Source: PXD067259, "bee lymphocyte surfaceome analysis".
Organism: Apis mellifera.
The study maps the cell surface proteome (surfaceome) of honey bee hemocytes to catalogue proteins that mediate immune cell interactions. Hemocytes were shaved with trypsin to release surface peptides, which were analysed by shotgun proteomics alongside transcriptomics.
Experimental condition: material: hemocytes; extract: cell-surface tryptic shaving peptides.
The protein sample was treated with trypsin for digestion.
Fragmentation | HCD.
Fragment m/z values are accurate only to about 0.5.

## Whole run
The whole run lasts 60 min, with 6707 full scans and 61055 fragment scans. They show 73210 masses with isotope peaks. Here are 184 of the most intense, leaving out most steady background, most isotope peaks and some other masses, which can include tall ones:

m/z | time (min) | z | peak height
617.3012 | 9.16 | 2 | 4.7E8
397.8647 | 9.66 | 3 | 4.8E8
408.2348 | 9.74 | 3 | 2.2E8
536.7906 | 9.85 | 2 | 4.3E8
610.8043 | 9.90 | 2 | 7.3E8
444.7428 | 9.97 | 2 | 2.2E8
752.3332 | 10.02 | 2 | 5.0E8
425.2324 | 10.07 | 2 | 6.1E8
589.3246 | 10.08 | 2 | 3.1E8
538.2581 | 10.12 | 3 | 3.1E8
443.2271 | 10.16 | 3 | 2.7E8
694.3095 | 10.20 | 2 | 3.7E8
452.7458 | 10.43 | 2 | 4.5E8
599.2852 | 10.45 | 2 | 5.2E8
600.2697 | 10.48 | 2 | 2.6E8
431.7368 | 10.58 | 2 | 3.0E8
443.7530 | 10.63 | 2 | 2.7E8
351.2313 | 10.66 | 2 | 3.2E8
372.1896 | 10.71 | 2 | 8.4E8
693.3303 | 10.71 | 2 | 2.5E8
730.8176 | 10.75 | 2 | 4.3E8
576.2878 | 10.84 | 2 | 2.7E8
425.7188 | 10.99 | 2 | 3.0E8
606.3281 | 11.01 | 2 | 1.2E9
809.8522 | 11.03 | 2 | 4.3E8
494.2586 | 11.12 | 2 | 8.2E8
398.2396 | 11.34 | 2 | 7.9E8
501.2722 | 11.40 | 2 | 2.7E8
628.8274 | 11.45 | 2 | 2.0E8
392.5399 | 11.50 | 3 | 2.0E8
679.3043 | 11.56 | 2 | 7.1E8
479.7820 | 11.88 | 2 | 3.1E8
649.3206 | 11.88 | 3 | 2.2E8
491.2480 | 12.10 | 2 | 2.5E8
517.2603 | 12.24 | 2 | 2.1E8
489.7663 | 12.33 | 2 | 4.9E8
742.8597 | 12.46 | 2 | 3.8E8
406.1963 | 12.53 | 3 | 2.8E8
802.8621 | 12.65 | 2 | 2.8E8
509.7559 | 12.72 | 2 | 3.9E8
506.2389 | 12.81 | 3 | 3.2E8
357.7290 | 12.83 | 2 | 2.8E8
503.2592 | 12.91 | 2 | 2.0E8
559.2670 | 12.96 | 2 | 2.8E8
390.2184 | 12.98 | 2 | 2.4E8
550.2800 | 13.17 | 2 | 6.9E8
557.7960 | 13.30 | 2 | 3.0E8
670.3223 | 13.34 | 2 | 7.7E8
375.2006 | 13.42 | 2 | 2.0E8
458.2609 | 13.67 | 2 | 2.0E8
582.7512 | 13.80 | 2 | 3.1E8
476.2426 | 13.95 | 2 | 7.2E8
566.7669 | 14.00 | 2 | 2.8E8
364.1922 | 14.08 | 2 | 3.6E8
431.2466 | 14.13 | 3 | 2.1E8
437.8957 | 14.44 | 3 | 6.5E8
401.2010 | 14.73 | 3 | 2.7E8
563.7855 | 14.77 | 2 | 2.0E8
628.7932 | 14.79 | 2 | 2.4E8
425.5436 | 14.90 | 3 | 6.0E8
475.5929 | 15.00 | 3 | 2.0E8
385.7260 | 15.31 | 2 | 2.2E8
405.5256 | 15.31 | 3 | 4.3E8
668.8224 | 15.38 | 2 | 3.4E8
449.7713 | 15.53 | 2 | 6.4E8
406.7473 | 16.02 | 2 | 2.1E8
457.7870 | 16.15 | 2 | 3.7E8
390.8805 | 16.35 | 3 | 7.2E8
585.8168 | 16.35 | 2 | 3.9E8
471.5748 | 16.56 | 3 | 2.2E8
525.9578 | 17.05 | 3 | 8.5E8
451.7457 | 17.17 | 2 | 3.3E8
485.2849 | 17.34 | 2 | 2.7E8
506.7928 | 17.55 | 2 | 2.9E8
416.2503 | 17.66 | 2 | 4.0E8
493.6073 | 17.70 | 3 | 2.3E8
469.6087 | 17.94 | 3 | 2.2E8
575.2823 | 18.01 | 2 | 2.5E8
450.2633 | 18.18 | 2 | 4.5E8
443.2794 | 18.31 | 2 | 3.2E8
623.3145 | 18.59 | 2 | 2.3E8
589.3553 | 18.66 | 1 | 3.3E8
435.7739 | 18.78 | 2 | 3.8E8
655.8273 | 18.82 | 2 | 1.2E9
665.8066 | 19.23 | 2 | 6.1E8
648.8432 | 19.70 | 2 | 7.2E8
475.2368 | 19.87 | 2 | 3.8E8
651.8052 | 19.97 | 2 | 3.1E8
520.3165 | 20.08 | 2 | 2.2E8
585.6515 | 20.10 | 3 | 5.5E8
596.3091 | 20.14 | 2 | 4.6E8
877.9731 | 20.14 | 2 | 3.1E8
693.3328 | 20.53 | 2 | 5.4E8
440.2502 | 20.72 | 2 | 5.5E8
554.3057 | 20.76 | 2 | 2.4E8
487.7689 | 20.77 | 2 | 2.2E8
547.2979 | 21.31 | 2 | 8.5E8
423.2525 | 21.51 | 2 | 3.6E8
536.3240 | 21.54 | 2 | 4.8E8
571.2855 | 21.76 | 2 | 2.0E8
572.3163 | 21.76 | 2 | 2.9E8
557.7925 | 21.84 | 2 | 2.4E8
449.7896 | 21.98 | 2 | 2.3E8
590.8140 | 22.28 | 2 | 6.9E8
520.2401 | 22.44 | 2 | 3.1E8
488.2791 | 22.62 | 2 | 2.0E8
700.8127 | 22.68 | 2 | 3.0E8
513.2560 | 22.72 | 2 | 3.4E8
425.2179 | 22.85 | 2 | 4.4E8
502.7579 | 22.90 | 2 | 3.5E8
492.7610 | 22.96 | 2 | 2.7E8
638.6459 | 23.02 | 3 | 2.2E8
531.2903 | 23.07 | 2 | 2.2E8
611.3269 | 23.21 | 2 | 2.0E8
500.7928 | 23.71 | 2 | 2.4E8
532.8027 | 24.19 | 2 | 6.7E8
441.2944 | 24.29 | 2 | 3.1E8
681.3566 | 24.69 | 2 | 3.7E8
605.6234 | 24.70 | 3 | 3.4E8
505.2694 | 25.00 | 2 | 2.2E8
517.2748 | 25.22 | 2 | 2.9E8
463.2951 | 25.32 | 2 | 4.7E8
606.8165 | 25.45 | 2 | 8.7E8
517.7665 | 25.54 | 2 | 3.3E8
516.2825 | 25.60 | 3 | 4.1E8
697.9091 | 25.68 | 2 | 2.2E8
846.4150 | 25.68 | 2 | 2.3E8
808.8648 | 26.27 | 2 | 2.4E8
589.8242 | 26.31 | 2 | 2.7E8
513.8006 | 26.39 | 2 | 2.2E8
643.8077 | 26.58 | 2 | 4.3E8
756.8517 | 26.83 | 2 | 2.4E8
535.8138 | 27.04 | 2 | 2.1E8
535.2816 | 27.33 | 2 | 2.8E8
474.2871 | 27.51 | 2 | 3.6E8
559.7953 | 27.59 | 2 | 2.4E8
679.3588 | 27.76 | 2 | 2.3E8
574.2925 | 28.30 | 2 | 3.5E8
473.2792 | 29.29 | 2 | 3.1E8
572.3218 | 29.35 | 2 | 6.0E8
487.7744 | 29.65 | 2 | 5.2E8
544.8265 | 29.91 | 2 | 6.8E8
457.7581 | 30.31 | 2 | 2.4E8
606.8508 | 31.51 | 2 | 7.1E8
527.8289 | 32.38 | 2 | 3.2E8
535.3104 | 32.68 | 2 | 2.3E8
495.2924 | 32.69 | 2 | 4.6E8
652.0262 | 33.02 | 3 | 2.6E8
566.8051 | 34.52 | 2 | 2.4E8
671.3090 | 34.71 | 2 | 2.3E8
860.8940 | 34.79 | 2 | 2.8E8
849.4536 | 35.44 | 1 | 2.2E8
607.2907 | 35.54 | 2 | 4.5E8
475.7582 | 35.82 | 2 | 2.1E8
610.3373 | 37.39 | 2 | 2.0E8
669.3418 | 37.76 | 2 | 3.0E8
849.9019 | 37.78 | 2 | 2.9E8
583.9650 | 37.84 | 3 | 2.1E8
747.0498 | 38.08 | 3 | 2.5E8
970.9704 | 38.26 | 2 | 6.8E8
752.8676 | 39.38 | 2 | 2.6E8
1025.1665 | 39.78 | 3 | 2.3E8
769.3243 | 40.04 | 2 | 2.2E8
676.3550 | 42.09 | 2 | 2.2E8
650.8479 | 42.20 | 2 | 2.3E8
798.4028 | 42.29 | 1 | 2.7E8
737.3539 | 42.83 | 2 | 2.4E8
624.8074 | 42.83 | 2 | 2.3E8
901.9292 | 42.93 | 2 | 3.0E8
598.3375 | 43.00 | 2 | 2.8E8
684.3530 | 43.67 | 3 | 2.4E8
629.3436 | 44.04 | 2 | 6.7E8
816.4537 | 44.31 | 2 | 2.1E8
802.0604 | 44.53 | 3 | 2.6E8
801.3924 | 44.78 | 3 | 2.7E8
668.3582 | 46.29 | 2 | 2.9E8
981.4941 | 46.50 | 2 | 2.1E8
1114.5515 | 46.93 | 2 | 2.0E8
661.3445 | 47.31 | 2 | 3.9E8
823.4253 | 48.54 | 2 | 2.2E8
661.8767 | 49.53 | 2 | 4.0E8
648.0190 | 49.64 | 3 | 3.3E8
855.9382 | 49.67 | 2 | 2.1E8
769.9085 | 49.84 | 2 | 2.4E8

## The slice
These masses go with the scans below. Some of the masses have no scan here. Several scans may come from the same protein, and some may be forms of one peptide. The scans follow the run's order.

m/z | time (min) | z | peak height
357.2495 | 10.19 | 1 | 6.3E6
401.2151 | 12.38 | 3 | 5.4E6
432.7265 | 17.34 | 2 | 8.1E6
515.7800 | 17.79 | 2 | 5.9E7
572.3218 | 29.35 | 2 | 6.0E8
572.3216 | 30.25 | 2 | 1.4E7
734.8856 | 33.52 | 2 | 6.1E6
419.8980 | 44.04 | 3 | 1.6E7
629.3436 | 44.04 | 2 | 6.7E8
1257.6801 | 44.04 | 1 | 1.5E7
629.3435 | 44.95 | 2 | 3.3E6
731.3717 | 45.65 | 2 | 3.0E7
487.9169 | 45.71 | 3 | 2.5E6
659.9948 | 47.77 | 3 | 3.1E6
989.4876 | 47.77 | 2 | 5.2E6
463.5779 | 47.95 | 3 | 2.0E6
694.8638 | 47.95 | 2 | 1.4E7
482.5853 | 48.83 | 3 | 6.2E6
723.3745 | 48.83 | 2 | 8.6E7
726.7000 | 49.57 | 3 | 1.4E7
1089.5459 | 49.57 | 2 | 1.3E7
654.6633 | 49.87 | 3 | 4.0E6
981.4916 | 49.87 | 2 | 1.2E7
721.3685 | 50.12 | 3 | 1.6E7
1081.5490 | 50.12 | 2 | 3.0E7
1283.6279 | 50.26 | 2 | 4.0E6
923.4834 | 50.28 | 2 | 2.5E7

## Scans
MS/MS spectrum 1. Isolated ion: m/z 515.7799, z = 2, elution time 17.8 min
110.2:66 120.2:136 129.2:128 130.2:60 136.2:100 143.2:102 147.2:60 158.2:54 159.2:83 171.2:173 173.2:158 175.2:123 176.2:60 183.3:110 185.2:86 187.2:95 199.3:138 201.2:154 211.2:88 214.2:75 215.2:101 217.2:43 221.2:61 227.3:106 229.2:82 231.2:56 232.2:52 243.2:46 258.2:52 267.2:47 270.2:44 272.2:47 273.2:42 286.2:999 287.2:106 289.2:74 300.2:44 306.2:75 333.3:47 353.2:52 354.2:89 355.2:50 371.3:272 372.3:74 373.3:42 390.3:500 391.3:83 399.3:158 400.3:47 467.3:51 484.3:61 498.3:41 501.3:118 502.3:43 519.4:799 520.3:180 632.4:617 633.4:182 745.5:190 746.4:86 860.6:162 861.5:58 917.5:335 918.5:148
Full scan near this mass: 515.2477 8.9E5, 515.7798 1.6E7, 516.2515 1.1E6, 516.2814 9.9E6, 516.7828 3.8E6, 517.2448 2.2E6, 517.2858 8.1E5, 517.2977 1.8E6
Matched peaks:
- y1, 175.2
- y2, 232.2
- y3, 333.3
- y4, 390.3
- y5, 519.4
- y6, 632.4
- y7, 745.5
- y8, 860.6
- y9, 917.5
- b2, 171.2
- b3, 286.2
- b4, 399.3
- y1-17, 158.2
- y2-18, 214.2
- y2-17, 215.2
- y5-18, 501.3
- a2, 143.2
- a3, 258.2
- a4, 371.3
- y4 iso1, 391.3
- b4 iso1, 400.3
- y5 iso1, 520.3
- y6 iso1, 633.4
- y7 iso1, 746.4
- y8 iso1, 861.5
- y9 iso1, 918.5
First choice: LGDLIEGTGR
Match confidence: 99%
From: Hexamerin 110 (Hex110, A0A7M6UMR7)

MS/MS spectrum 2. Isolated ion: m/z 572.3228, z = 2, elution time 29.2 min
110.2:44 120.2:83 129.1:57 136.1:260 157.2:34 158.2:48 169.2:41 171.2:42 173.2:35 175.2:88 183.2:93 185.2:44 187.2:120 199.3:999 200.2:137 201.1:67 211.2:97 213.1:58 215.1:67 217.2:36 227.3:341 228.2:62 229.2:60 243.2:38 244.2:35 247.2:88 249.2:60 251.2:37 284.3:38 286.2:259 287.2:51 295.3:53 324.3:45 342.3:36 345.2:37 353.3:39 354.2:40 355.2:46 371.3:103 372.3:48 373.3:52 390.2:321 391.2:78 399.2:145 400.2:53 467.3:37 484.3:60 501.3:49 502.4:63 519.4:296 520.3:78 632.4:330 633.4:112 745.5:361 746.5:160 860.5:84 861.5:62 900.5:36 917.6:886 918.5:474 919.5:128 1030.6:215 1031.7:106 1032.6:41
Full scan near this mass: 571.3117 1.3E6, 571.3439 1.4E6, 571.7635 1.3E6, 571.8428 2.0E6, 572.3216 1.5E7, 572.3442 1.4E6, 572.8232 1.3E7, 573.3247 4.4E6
Against scan 1, the neutral mass is about 113.09 Da heavier. The peaks in common include that scan's y1, y4, y5, y6, y7, y8 and y9. Shifted by that mass: that scan's b2 to 284.3 (b3 here), b3 to 399.2 (b4 here).
Matched peaks:
- y1, 175.2
- y4, 390.2
- y5, 519.4
- y6, 632.4
- y7, 745.5
- y8, 860.5
- y9, 917.6
- y10, 1030.6
- b2, 227.3
- b3, 284.3
- b4, 399.2
- y1-18, 157.2
- y1-17, 158.2
- y2-17, 215.1
- y5-18, 501.3
- y5-17, 502.4
- y9-17, 900.5
- a2, 199.3
- a4, 371.3
- a5, 484.3
- y4 iso1, 391.2
- b4 iso1, 400.2
- y5 iso1, 520.3
- y6 iso1, 633.4
- y7 iso1, 746.5
- y9 iso1, 918.5
- y10 iso1, 1031.7
First choice: ILGDLIEGTGR
Match confidence: 99%
From: Hexamerin 110 (Hex110, A0A7M6UMR7)

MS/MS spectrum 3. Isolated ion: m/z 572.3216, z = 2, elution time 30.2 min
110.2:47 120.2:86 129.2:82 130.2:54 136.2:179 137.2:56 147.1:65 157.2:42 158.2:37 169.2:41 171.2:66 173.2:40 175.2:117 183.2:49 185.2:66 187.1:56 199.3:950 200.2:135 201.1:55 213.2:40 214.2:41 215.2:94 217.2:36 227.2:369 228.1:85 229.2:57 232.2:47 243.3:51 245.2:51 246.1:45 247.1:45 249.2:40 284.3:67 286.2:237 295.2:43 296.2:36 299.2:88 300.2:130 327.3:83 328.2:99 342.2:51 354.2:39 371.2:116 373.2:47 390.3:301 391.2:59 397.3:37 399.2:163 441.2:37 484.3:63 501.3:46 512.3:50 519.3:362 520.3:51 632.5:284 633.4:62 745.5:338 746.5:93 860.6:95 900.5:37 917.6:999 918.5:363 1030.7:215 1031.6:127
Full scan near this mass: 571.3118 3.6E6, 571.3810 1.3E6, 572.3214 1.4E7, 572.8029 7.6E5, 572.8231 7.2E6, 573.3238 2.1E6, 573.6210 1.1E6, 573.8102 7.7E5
The same precursor as scan 2. The peaks in common include scan 2's y1, y4, y5, y6, y7, y8, y9 and y10.
Matched peaks:
- y1, 175.2
- y2, 232.2
- y4, 390.3
- y5, 519.3
- y6, 632.5
- y7, 745.5
- y8, 860.6
- y9, 917.6
- y10, 1030.7
- b2, 227.2
- b3, 284.3
- b4, 399.2
- b5, 512.3
- y1-18, 157.2
- y2-18, 214.2
- y2-17, 215.2
- y5-18, 501.3
- y9-17, 900.5
- a2, 199.3
- a4, 371.2
- y4 iso1, 391.2
- y5 iso1, 520.3
- y6 iso1, 633.4
- y7 iso1, 746.5
- y9 iso1, 918.5
- y10 iso1, 1031.6
First choice: ILGDLIEGTGR
Match confidence: 99%
From: Hexamerin 110 (Hex110, A0A7M6UMR7)

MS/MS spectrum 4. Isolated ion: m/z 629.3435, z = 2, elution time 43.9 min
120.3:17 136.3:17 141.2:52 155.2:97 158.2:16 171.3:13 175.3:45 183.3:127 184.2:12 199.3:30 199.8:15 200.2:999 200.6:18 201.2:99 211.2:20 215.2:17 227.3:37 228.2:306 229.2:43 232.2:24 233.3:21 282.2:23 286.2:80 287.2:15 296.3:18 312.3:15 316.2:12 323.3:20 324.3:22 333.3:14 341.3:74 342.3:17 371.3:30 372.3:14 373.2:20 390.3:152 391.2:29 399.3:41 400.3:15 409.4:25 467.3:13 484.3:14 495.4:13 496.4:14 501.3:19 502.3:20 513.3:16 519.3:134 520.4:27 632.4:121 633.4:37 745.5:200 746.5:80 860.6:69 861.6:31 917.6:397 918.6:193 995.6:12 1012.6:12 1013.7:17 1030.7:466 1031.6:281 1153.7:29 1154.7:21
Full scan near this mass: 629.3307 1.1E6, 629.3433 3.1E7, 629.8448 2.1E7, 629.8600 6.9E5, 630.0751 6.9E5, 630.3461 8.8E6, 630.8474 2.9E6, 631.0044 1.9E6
Compared with scan 2, this peptide measures about 114.04 Da heavier. Shared peaks include that scan's y1, y4, y5, y6, y7, y8, y9 and y10. Shifted by that mass: that scan's b2 to 341.3 (b3 here).
Matched peaks:
- y1, 175.3
- y2, 232.2
- y3, 333.3
- y4, 390.3
- y5, 519.3
- y6, 632.4
- y7, 745.5
- y8, 860.6
- y9, 917.6
- y10, 1030.7
- b2, 228.2
- b3, 341.3
- y5-17, 502.3
- b3-17, 324.3
- a2, 200.2
- y4 iso1, 391.2
- y5 iso1, 520.4
- y6 iso1, 633.4
- y7 iso1, 746.5
- y8 iso1, 861.6
- y9 iso1, 918.6
- y10 iso1, 1031.6
First choice: NILGDLIEGTGR
Match confidence: 99%
From: Hexamerin 110 (Hex110, A0A7M6UMR7)

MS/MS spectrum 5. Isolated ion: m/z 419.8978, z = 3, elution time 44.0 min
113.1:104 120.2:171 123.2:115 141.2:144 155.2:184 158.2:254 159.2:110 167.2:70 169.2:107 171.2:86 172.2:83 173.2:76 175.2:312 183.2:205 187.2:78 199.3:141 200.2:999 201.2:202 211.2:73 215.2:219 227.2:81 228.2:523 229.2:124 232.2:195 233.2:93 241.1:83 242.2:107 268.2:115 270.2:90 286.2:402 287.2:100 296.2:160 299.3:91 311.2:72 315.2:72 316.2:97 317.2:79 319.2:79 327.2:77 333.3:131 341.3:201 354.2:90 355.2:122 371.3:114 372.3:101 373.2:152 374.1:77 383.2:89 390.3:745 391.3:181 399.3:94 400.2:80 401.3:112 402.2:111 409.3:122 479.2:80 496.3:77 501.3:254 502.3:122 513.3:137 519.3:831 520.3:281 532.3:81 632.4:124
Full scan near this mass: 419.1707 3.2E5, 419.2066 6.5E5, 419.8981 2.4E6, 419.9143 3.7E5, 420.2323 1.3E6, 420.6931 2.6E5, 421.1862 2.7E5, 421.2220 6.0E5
Same neutral mass as scan 4, at another charge and at about the same time. The peaks in common include scan 4's b2, b3, y1, y2, y3, y4, y5 and y6.
Matched peaks:
- y1, 175.2
- y2, 232.2
- y3, 333.3
- y3^2, 167.2
- y4, 390.3
- y5, 519.3
- y6, 632.4
- b2, 228.2
- b3, 341.3
- b5, 513.3
- y1-17, 158.2
- y2-17, 215.2
- y3-18, 315.2
- y3-17, 316.2
- y5-18, 501.3
- b2-17, 211.2
- b5-17, 496.3
- a2, 200.2
- y7^2 or y4-17, 373.2
- y4 iso1, 391.3
- y5 iso1, 520.3
First choice: NILGDLIEGTGR
Match confidence: 99%
From: Hexamerin 110 (Hex110, A0A7M6UMR7)

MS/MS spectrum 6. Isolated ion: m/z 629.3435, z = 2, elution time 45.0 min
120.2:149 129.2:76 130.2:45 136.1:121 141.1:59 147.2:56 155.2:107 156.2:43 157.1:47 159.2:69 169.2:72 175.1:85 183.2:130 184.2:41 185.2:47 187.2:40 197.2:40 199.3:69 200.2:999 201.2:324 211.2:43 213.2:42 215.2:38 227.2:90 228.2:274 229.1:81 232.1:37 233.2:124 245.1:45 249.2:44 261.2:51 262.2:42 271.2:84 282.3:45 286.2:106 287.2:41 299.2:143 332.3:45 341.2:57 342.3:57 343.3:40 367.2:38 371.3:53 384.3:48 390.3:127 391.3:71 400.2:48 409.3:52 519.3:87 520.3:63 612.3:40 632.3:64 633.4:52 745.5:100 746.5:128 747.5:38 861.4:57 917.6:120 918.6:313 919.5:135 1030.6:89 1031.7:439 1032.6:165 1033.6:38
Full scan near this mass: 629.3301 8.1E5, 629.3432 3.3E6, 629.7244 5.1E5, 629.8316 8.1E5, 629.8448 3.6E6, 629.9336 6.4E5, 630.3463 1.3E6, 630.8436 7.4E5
Same precursor as scan 4. The peaks in common include scan 4's y1, y2, y4, y5, y6, y7, y9 and y10.
Matched peaks:
- y1, 175.1
- y2, 232.1
- y4, 390.3
- y5, 519.3
- y6, 632.3
- y7, 745.5
- y9, 917.6
- y10, 1030.6
- b2, 228.2
- b3, 341.2
- y1-18, 157.1
- y2-17, 215.2
- b2-17, 211.2
- a2, 200.2
First choice: NILGDLIEGTGR
Match confidence: 99%
From: Hexamerin 110 (Hex110, A0A7M6UMR7)

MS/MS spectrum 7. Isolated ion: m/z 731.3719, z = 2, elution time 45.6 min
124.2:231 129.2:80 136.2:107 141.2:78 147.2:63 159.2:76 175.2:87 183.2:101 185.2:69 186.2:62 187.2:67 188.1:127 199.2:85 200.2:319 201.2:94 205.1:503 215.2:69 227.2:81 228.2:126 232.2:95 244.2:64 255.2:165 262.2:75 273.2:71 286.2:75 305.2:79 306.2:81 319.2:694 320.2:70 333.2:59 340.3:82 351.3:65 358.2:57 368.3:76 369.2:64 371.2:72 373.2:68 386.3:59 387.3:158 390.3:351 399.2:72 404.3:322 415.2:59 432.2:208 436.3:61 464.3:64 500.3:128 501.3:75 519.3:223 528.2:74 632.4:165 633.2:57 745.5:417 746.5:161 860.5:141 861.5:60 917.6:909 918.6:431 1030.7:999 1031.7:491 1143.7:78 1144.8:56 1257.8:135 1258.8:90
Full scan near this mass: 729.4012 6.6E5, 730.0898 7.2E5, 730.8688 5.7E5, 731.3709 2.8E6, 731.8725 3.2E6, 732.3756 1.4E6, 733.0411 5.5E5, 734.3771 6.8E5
Relative to scan 4, this peptide measures about 204.06 Da heavier. Recurring here: scan 4's y3, y4, y5, y6, y7, y8, y9 and y10. Moved by the same mass: that scan's b2 to 432.2 (b4 here).
Matched peaks:
- y1, 175.2
- y2, 232.2
- y3, 333.2
- y4, 390.3
- y5, 519.3
- y6, 632.4
- y7, 745.5
- y8, 860.5
- y9, 917.6
- y10, 1030.7
- y11, 1143.7
- y12, 1257.8
- b2, 205.1
- b3, 319.2
- b4, 432.2
- y2-17, 215.2
- b2-18, 187.2
- b2-17, 188.1
- b4-17, 415.2
- b5-17, 528.2
- a4, 404.3
- y7 iso1, 746.5
- y8 iso1, 861.5
- y9 iso1, 918.6
- y10 iso1, 1031.7
- y11 iso1, 1144.8
- y12 iso1, 1258.8
First choice: GM(ox)NILGDLIEGTGR
Match confidence: 99%
From: Hexamerin 110 (Hex110, A0A7M6UMR7)

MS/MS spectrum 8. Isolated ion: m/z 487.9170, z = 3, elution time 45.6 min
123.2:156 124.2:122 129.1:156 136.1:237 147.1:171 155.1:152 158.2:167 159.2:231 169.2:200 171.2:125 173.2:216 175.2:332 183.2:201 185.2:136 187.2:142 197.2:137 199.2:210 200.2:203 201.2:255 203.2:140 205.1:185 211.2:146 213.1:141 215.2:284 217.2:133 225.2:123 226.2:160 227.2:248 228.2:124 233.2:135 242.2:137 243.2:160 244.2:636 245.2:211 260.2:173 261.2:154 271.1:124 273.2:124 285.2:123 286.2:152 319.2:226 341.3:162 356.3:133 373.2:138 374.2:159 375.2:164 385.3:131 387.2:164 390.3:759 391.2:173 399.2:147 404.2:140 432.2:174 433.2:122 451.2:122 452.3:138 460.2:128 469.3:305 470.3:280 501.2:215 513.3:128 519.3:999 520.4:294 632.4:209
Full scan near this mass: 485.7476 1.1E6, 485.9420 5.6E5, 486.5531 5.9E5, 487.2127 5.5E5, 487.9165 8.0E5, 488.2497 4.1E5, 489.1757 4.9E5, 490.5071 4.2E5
The same neutral mass as scan 7, in a different charge state and at about the same time. The peaks in common include scan 7's b2, b3, b4, y1, y4, y5 and y6.
Matched peaks:
- y1, 175.2
- y4, 390.3
- y5, 519.3
- y6, 632.4
- b2, 205.1
- b3, 319.2
- b4, 432.2
- y2-17, 215.2
- y5-18, 501.2
- y7^2 or y4-17, 373.2
- y4 iso1, 391.2
- y5 iso1, 520.4
First choice: GM(ox)NILGDLIEGTGR
Match confidence: 99%
From: Hexamerin 110 (Hex110, A0A7M6UMR7)

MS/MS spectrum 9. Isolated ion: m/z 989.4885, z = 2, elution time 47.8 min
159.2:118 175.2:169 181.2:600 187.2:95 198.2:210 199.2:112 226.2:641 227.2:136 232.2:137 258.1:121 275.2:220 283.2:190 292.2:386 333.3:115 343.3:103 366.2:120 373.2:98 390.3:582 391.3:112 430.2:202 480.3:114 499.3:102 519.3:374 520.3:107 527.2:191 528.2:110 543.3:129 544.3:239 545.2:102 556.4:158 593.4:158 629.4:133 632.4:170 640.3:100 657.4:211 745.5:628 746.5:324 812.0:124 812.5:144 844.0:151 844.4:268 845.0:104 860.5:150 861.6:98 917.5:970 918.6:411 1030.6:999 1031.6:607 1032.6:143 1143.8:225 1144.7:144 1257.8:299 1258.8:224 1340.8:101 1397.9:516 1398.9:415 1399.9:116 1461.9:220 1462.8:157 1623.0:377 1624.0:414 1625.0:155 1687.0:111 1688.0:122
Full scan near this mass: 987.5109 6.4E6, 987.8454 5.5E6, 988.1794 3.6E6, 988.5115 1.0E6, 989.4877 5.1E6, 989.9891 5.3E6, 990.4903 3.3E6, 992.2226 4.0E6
Compared with scan 7, the neutral mass is about 516.23 Da heavier. The peaks in common include scan 7's y5, y6, y7, y8, y9, y10, y11 and y12.
Matched peaks:
- y1, 175.2
- y2, 232.2
- y3, 333.3
- y4, 390.3
- y5, 519.3
- y6, 632.4
- y7, 745.5
- y8, 860.5
- y9, 917.5
- y10, 1030.6
- y11, 1143.8
- y12, 1257.8
- y12^2, 629.4
- y14, 1461.9
- y16, 1687.0
- y16^2, 844.0
- b2, 292.2
- y4-17, 373.2
- b2-17, 275.2
- b4-18, 499.3
- b5-18, 556.4
- y4 iso1, 391.3
- y5 iso1, 520.3
- y7 iso1, 746.5
- y8 iso1, 861.6
- y9 iso1, 918.6
- y10 iso1, 1031.6
- y11 iso1, 1144.7
- y12 iso1, 1258.8
- y14 iso1, 1462.8
- y16 iso1, 1688.0
First choice: YQPQGM(ox)NILGDLIEGTGR
Match confidence: 99%
From: Hexamerin 110 (Hex110, A0A7M6UMR7)

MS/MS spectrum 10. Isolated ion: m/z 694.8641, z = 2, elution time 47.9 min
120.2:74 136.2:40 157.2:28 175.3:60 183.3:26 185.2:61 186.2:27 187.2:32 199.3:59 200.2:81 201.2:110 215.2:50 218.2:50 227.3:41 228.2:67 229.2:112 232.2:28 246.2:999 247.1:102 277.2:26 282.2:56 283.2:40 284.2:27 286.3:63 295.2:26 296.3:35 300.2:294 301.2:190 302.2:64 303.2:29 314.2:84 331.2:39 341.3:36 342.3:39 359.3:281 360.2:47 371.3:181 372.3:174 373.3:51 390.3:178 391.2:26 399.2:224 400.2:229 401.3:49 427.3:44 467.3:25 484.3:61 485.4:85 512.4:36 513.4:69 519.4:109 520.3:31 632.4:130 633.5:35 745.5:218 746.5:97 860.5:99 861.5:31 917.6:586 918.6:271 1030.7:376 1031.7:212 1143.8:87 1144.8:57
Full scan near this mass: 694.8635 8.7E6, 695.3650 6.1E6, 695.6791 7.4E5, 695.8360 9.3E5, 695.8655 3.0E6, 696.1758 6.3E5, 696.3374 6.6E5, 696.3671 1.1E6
Relative to scan 4, this peptide measures about 131.04 Da heavier. Recurring here: that scan's y2, y4, y5, y6, y7, y8, y9 and y10. Moved by the same mass: that scan's b2 to 359.3 (b3 here).
Matched peaks:
- y1, 175.3
- y2, 232.2
- y4, 390.3
- y5, 519.4
- y6, 632.4
- y7, 745.5
- y8, 860.5
- y9, 917.6
- y10, 1030.7
- y11, 1143.8
- b2, 246.2
- b3, 359.3
- y1-18, 157.2
- y2-17, 215.2
- b2-18, 228.2
- b2-17, 229.2
- b3-18, 341.3
- b3-17, 342.3
- b5-17, 512.4
- a2, 218.2
- a3, 331.2
- b3 iso1, 360.2
- y4 iso1, 391.2
- y5 iso1, 520.3
- y6 iso1, 633.5
- y7 iso1, 746.5
- y8 iso1, 861.5
- y9 iso1, 918.6
- y10 iso1, 1031.7
- y11 iso1, 1144.8
First choice: MNILGDLIEGTGR
Match confidence: 99%
From: Hexamerin 110 (Hex110, A0A7M6UMR7)

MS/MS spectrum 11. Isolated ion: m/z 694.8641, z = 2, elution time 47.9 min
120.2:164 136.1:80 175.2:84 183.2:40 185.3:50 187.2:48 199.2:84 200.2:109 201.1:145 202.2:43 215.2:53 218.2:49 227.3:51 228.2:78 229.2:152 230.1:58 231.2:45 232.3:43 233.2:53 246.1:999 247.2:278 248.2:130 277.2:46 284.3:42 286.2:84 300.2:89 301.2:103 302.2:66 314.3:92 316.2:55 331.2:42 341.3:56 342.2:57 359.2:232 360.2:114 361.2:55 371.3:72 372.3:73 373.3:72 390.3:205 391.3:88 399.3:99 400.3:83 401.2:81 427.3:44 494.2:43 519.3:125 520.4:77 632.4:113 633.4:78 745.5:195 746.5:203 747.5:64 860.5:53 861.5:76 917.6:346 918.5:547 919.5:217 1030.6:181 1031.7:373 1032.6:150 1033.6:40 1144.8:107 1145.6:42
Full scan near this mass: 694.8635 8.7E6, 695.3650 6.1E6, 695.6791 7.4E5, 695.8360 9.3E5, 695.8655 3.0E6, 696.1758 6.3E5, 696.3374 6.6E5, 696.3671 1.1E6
The same precursor as scan 10 and at about the same time. Recurring here: scan 10's y1, y4, y5, y6, y7, y8, y9 and y10.
Matched peaks:
- y1, 175.2
- y4, 390.3
- y5, 519.3
- y6, 632.4
- y7, 745.5
- y8, 860.5
- y9, 917.6
- y10, 1030.6
- b2, 246.1
- b3, 359.2
- y2-17, 215.2
- y3-17, 316.2
- y4-18, 372.3
- b2-18, 228.2
- b2-17, 229.2
- b3-18, 341.3
- b3-17, 342.2
- a2, 218.2
- a3, 331.2
First choice: MNILGDLIEGTGR
Match confidence: 99%
From: Hexamerin 110 (Hex110, A0A7M6UMR7)

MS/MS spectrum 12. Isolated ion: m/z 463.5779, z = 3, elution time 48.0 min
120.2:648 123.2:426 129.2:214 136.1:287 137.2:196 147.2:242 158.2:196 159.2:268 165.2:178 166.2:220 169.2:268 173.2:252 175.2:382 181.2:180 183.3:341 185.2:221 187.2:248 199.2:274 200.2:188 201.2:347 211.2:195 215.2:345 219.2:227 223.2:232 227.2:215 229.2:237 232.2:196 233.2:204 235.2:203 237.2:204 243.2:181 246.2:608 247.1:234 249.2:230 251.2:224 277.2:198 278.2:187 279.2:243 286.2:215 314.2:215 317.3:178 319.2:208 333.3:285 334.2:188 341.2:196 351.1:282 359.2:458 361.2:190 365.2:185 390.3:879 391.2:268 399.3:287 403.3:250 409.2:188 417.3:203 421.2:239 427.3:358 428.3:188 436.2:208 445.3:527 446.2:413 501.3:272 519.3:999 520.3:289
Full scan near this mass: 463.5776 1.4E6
Same neutral mass as scan 10, in a different charge state and at about the same time. Recurring here: that scan's b2, b3, y1, y2, y4 and y5.
Matched peaks:
- y1, 175.2
- y2, 232.2
- y3, 333.3
- y4, 390.3
- y5, 519.3
- b2, 246.2
- b3, 359.2
- b3-18, 341.2
- y5-18 or a5, 501.3
- y4 iso1, 391.2
- y5 iso1, 520.3
First choice: MNILGDLIEGTGR
Match confidence: 99%
From: Hexamerin 110 (Hex110, A0A7M6UMR7)

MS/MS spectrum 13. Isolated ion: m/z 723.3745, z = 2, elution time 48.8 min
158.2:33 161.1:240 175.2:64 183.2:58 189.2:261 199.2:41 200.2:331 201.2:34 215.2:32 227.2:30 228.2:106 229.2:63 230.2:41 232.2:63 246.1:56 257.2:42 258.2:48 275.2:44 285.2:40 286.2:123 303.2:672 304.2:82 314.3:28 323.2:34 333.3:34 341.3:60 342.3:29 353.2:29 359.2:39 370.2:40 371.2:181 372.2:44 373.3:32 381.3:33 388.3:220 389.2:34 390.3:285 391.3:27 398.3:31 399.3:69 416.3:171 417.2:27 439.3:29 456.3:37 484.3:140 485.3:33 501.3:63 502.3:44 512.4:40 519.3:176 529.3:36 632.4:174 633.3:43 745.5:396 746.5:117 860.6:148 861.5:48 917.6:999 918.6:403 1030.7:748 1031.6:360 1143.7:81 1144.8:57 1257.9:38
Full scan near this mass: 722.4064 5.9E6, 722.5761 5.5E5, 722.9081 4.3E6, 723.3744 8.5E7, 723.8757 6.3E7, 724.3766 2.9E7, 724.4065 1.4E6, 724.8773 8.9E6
Compared with scan 8, this peptide measures about 15.99 Da lighter. Shared peaks include scan 8's y1, y4, y5 and y6. Shifted by that mass: that scan's b2 to 189.2, b3 to 303.2, b4 to 416.3.
Matched peaks:
- y1, 175.2
- y2, 232.2
- y3, 333.3
- y4, 390.3
- y5, 519.3
- y6, 632.4
- y7, 745.5
- y8, 860.6
- y9, 917.6
- y10, 1030.7
- y11, 1143.7
- y12, 1257.9
- b2, 189.2
- b3, 303.2
- b4, 416.3
- b5, 529.3
- y1-17, 158.2
- y2-17, 215.2
- b3-18, 285.2
- b3-17, 286.2
- b4-18, 398.3
- b4-17, 399.3
- b5-17, 512.4
- a2, 161.1
- a3, 275.2
- a4, 388.3
- y4 iso1, 391.3
- b4 iso1, 417.2
- y6 iso1, 633.3
- y7 iso1, 746.5
- y8 iso1, 861.5
- y9 iso1, 918.6
- y10 iso1, 1031.6
- y11 iso1, 1144.8
First choice: GMNILGDLIEGTGR
Match confidence: 99%
From: Hexamerin 110 (Hex110, A0A7M6UMR7)

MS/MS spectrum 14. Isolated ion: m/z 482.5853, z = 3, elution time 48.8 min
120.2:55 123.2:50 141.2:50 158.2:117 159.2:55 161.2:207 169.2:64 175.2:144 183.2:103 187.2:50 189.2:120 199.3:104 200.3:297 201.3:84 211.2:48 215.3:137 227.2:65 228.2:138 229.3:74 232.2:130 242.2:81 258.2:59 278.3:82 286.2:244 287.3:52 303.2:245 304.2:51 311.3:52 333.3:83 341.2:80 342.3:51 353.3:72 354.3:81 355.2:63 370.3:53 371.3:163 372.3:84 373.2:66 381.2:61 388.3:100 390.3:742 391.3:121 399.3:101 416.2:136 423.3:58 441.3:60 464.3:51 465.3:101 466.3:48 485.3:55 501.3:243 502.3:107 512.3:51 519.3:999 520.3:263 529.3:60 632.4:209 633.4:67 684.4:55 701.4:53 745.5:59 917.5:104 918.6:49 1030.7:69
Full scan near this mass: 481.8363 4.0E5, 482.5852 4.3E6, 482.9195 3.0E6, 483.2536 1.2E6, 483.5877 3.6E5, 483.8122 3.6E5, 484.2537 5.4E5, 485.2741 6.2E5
The same neutral mass as scan 13, in a different charge state and at about the same time. The peaks in common include scan 13's y2, y3, y4, y5, y6, y7, y9 and y10.
Matched peaks:
- y1, 175.2
- y2, 232.2
- y3, 333.3
- y4, 390.3
- y5, 519.3
- y6, 632.4
- y7, 745.5
- y9, 917.5
- y10, 1030.7
- b2, 189.2
- b3, 303.2
- b4, 416.2
- b5, 529.3
- b7, 701.4
- b9^2, 464.3
- y1-17, 158.2
- y2-17, 215.3
- b3-17, 286.2
- b5-17, 512.3
- a2, 161.2
- a4, 388.3
- y5-18 or a5, 501.3
- y4 iso1, 391.3
- y5 iso1, 520.3
- y6 iso1, 633.4
- y9 iso1, 918.6
First choice: GMNILGDLIEGTGR
Match confidence: 99%
From: Hexamerin 110 (Hex110, A0A7M6UMR7)

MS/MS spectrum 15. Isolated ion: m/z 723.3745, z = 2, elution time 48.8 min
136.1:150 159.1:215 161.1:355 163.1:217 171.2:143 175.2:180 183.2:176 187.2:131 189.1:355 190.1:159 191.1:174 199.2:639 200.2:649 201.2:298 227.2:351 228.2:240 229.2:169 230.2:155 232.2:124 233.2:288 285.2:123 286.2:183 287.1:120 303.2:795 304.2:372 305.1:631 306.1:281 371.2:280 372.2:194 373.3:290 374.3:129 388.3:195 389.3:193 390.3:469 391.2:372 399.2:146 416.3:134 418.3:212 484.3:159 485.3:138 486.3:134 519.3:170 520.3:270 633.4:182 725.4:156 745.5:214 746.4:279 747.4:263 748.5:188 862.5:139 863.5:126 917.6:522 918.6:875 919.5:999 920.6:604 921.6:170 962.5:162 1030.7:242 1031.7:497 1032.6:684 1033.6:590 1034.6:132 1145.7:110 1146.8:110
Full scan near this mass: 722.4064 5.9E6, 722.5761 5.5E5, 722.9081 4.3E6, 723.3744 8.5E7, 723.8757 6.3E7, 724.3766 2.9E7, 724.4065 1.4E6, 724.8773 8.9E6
Same precursor as scan 13 and at about the same time. The peaks in common include that scan's b4, y1, y2, y4, y5, y7, y9 and y10.
Matched peaks:
- y1, 175.2
- y2, 232.2
- y4, 390.3
- y5, 519.3
- y7, 745.5
- y9, 917.6
- y10, 1030.7
- b2, 189.1
- b3, 303.2
- b4, 416.3
- b2-18, 171.2
- b3-18, 285.2
- b3-17, 286.2
- b4-17, 399.2
- a2, 161.1
- a4, 388.3
- y4-17 or y7^2, 373.3
First choice: GMNILGDLIEGTGR
Match confidence: 99%
From: Hexamerin 110 (Hex110, A0A7M6UMR7)

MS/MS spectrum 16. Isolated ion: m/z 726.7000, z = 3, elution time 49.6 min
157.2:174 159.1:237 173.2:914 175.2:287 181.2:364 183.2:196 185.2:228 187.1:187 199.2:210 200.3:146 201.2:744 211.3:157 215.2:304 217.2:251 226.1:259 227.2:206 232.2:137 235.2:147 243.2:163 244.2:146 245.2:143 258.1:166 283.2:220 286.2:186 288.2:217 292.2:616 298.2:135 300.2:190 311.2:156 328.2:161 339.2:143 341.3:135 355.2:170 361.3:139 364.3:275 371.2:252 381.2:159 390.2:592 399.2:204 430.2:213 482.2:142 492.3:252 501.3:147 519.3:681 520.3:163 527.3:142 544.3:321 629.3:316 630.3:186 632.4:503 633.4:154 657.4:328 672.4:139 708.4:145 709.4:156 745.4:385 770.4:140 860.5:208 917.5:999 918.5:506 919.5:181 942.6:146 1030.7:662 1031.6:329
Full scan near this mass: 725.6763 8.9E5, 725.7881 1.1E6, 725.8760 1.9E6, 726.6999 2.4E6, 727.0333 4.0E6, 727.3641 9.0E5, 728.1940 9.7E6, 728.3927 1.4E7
Against scan 9, this peptide measures about 200.12 Da heavier. The peaks in common include scan 9's y4, y5, y6, y7, y8, y9, y10 and y12^2. Moved by the same mass: that scan's b2 to 492.3 (b4 here).
Matched peaks:
- y1, 175.2
- y2, 232.2
- y4, 390.2
- y5, 519.3
- y6, 632.4
- y7, 745.4
- y8, 860.5
- y9, 917.5
- y10, 1030.7
- y12^2, 629.3
- b2, 201.2
- b3, 364.3
- b4, 492.3
- y2-17, 215.2
- y5-18, 501.3
- b13-18^2, 708.4
- a2, 173.2
- y5 iso1, 520.3
- y6 iso1, 633.4
- y9 iso1, 918.5
- y10 iso1, 1031.6
First choice: SLYQPQGM(ox)NILGDLIEGTGR
Match confidence: 99%
From: Hexamerin 110 (Hex110, A0A7M6UMR7)

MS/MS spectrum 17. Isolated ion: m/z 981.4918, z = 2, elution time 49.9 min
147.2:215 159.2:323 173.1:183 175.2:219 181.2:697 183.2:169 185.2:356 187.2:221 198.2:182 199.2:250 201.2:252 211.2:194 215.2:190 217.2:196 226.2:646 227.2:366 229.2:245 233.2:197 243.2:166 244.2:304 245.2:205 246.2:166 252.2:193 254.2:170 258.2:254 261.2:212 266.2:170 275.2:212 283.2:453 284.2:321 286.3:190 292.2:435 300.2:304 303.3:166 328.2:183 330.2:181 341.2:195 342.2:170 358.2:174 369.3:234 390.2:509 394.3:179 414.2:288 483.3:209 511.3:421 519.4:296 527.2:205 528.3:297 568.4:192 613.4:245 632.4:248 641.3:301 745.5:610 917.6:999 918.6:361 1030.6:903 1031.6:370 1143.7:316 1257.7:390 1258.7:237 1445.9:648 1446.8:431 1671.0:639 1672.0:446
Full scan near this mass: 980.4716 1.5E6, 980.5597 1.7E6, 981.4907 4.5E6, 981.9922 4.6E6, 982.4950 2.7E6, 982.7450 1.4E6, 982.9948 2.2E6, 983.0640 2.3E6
Compared with scan 9, the neutral mass is about 15.99 Da lighter. The peaks in common include that scan's y4, y5, y6, y7, y9, y10, y11 and y12. Moved by the same mass: scan 9's y14 to 1445.9, y16 to 1671.0.
Matched peaks:
- y1, 175.2
- y4, 390.2
- y5, 519.4
- y6, 632.4
- y7, 745.5
- y9, 917.6
- y10, 1030.6
- y11, 1143.7
- y12, 1257.7
- y14, 1445.9
- y16, 1671.0
- b2, 292.2
- y2-17, 215.2
- b2-17, 275.2
- y9 iso1, 918.6
- y10 iso1, 1031.6
- y12 iso1, 1258.7
- y14 iso1, 1446.8
- y16 iso1, 1672.0
First choice: YQPQGMNILGDLIEGTGR
Match confidence: 99%
From: Hexamerin 110 (Hex110, A0A7M6UMR7)

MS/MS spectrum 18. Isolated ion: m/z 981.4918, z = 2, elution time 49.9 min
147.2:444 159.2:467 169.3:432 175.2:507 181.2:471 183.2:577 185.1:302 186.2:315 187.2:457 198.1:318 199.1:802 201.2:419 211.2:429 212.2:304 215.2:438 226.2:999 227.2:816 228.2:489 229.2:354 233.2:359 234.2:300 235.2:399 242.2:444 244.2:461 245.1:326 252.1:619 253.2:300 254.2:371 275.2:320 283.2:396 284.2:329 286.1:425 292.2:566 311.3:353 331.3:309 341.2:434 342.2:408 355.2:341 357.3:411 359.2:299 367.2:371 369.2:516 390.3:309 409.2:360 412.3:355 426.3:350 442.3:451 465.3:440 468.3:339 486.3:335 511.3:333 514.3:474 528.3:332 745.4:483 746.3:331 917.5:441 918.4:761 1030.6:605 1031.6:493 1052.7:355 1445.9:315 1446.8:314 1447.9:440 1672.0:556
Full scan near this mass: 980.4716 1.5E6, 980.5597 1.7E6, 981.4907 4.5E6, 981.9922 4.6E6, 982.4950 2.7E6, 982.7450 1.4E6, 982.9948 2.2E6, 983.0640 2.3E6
The same precursor as scan 17 and at about the same time. Shared peaks include scan 17's b2, y1, y4, y7, y9, y10 and y14.
Matched peaks:
- y1, 175.2
- y4, 390.3
- y7, 745.4
- y9, 917.5
- y10, 1030.6
- y14, 1445.9
- b2, 292.2
- y10 iso1, 1031.6
- y14 iso1, 1446.8
First choice: YQPQGMNILGDLIEGTGR
Match confidence: 90%
From: Hexamerin 110 (Hex110, A0A7M6UMR7)

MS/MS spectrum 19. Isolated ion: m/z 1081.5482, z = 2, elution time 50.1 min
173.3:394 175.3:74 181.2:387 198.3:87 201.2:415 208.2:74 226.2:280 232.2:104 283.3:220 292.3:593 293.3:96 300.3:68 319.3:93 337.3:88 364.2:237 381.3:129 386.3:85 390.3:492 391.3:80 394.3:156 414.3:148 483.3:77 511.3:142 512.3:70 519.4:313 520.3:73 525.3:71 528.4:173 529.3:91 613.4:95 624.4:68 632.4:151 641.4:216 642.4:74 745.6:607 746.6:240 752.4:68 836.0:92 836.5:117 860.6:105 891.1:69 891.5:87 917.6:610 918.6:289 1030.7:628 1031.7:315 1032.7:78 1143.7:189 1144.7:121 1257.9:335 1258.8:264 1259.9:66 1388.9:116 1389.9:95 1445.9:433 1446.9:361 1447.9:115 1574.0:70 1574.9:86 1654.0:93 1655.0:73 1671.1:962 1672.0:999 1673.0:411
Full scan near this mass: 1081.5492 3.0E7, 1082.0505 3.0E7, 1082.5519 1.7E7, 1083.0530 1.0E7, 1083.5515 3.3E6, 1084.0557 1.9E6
Against scan 16, the neutral mass is about 16.00 Da lighter. The peaks in common include scan 16's y2, y4, y5, y6, y7, y8, y9 and y10.
Matched peaks:
- y1, 175.3
- y2, 232.2
- y4, 390.3
- y5, 519.4
- y6, 632.4
- y7, 745.6
- y8, 860.6
- y9, 917.6
- y10, 1030.7
- y11, 1143.7
- y12, 1257.9
- y13, 1388.9
- y14, 1445.9
- y15, 1574.0
- y16, 1671.1
- y16^2, 836.0
- b2, 201.2
- b3, 364.2
- y16-17, 1654.0
- y17-18^2, 891.1
- a2, 173.3
- y4 iso1, 391.3
- y5 iso1, 520.3
- y7 iso1, 746.6
- y9 iso1, 918.6
- y10 iso1, 1031.7
- y11 iso1, 1144.7
- y12 iso1, 1258.8
- y13 iso1, 1389.9
- y14 iso1, 1446.9
- y16-17 iso1, 1655.0
- y16 iso1, 1672.0
First choice: SLYQPQGMNILGDLIEGTGR
Match confidence: 99%
From: Hexamerin 110 (Hex110, A0A7M6UMR7)

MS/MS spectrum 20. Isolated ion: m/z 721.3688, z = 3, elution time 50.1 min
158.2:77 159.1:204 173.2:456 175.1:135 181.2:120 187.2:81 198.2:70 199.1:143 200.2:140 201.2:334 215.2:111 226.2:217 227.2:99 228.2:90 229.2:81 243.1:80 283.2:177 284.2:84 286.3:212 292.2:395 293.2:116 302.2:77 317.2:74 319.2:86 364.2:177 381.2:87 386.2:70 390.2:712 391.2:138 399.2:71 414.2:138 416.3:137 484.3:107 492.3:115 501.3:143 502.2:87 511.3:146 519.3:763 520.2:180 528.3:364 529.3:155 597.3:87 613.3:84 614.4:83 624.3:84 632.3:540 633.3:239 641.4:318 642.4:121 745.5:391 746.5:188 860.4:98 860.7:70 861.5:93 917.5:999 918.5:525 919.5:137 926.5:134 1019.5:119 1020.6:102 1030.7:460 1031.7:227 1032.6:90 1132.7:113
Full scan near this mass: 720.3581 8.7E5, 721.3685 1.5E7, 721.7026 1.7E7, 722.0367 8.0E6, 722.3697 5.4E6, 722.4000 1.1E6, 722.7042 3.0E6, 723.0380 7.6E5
The same neutral mass as scan 19, in a different charge state and at about the same time. Shared peaks include scan 19's y1, y4, y5, y6, y7, y8, y9 and y10.
Matched peaks:
- y1, 175.1
- y4, 390.2
- y5, 519.3
- y6, 632.3
- y7, 745.5
- y8, 860.4
- y9, 917.5
- y10, 1030.7
- b2, 201.2
- b3, 364.2
- b4, 492.3
- b9, 1019.5
- b10, 1132.7
- y1-17, 158.2
- y5-18, 501.3
- a2, 173.2
- y4 iso1, 391.2
- y5 iso1, 520.2
- y6 iso1, 633.3
- y9 iso1, 918.5
- y10 iso1, 1031.7
First choice: SLYQPQGMNILGDLIEGTGR
Match confidence: 99%
From: Hexamerin 110 (Hex110, A0A7M6UMR7)

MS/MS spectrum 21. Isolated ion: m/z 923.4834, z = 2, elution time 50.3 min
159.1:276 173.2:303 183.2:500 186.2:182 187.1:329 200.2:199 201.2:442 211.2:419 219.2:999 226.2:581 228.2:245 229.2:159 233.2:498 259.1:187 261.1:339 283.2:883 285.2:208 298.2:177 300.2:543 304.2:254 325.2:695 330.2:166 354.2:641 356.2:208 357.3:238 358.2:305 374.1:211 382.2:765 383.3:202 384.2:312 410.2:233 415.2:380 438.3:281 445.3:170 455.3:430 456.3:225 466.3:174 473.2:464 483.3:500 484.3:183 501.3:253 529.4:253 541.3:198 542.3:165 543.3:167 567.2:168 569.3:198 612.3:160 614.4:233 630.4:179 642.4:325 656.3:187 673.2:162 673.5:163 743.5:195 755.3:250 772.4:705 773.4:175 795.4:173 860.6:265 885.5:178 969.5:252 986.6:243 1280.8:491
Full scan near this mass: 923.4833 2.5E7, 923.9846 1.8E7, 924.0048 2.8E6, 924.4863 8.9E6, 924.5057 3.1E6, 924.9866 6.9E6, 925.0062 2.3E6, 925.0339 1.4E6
Matched peaks:
- y2, 219.2
- y8, 860.6
- b2, 187.1
- b3, 300.2
- b4, 415.2
- b7, 673.2
- b8, 772.4
- b9, 885.5
- b10, 986.6
- b6-18, 541.3
- b7-17, 656.3
- b8-17, 755.3
- b10-17, 969.5
- a2, 159.1
- b8 iso1, 773.4
First choice: DAIDSGNVITPQGVFLSL
Match confidence: 90%
From: Hexamerin 110 (Hex110, A0A7M6UMR7)

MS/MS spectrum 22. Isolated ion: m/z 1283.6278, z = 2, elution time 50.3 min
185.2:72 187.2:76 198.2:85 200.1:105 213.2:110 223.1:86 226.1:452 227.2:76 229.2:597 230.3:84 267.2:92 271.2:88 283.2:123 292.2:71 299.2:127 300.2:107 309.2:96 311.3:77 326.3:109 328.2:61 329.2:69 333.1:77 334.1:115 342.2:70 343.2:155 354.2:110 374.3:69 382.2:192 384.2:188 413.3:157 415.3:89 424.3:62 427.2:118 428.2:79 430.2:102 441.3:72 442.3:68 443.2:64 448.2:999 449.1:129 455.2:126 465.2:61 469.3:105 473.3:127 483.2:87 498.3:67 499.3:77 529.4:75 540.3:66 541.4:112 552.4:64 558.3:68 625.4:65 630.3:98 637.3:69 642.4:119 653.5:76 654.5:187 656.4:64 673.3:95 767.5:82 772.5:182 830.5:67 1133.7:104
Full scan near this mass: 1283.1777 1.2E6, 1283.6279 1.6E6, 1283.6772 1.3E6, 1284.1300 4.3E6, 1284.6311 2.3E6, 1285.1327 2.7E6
Matched peaks:
- y2, 223.1
- y4, 448.2
- b2, 187.2
- b4, 415.3
- b7, 673.3
- b8, 772.5
- y3-18, 333.1
- y3-17, 334.1
- y4-18, 430.2
- y5-18, 558.3
- b6-18, 541.4
- b7-17, 656.4
- y4 iso1, 449.1
First choice: DAIDSGNVITPQGVFLSLYQPQGM(ox)
Match confidence: 25%
From: Hexamerin 110 (Hex110, A0A7M6UMR7), if the peptide is right

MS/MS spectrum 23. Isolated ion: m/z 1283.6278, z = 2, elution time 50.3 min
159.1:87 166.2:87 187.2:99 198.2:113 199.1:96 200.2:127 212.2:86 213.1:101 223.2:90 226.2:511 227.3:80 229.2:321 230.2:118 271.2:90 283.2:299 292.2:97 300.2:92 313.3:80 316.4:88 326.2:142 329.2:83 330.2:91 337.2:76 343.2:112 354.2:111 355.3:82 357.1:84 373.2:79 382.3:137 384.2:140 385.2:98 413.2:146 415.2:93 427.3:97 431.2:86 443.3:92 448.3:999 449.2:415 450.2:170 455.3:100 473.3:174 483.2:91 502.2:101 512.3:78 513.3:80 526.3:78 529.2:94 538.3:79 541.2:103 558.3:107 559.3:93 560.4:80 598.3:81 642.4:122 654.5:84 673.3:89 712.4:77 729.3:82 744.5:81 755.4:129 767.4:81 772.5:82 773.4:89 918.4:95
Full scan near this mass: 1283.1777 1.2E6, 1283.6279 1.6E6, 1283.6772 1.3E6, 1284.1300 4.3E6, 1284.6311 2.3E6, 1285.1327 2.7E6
Matched peaks:
- y1, 166.2
- y2, 223.2
- y4, 448.3
- b2, 187.2
- b3, 300.2
- b4, 415.2
- b5, 502.2
- b7, 673.3
- b8, 772.5
- y4-17, 431.2
- y5-18, 558.3
- b6-18, 541.2
- b8-17, 755.4
- a2, 159.1
- y4 iso1, 449.2
First choice: DAIDSGNVITPQGVFLSLYQPQGM(ox)
Match confidence: 45%
From: Hexamerin 110 (Hex110, A0A7M6UMR7), if the peptide is right

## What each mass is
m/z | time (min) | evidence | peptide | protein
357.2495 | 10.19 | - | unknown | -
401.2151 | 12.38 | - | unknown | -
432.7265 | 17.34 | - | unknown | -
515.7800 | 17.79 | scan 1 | LGDLIEGTGR | Hex110
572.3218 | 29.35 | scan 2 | ILGDLIEGTGR | Hex110
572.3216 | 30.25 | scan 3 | ILGDLIEGTGR | Hex110
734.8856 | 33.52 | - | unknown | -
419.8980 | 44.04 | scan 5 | NILGDLIEGTGR | Hex110
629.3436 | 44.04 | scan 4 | NILGDLIEGTGR | Hex110
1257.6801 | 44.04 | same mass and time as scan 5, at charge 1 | NILGDLIEGTGR | Hex110
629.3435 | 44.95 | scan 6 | NILGDLIEGTGR | Hex110
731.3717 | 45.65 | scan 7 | GM(ox)NILGDLIEGTGR | Hex110
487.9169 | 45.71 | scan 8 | GM(ox)NILGDLIEGTGR | Hex110
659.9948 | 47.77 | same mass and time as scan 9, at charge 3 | YQPQGM(ox)NILGDLIEGTGR | Hex110
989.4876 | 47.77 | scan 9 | YQPQGM(ox)NILGDLIEGTGR | Hex110
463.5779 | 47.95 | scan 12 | MNILGDLIEGTGR | Hex110
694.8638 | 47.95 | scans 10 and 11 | MNILGDLIEGTGR | Hex110
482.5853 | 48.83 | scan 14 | GMNILGDLIEGTGR | Hex110
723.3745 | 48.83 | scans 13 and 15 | GMNILGDLIEGTGR | Hex110
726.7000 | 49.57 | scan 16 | SLYQPQGM(ox)NILGDLIEGTGR | Hex110
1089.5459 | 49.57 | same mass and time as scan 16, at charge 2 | SLYQPQGM(ox)NILGDLIEGTGR | Hex110
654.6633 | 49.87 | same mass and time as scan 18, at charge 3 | YQPQGMNILGDLIEGTGR | Hex110
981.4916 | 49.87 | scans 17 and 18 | YQPQGMNILGDLIEGTGR | Hex110
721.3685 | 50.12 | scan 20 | SLYQPQGMNILGDLIEGTGR | Hex110
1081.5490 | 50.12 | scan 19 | SLYQPQGMNILGDLIEGTGR | Hex110
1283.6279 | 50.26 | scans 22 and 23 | DAIDSGNVITPQGVFLSLYQPQGM(ox) (only a guess) | Hex110, if the peptide is right
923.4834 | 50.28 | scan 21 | DAIDSGNVITPQGVFLSL | Hex110

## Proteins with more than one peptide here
- Scans 1, 2, 3, 4, 5, 6, 7, 8, 9, 10, 11, 12, 13, 14, 15, 16, 17, 18, 19, 20 and 21: 8 peptides of Hexamerin 110 (Hex110, A0A7M6UMR7). These scans cover residues 352-387 of its 1010 residues. Scans 22 and 23 may belong here too.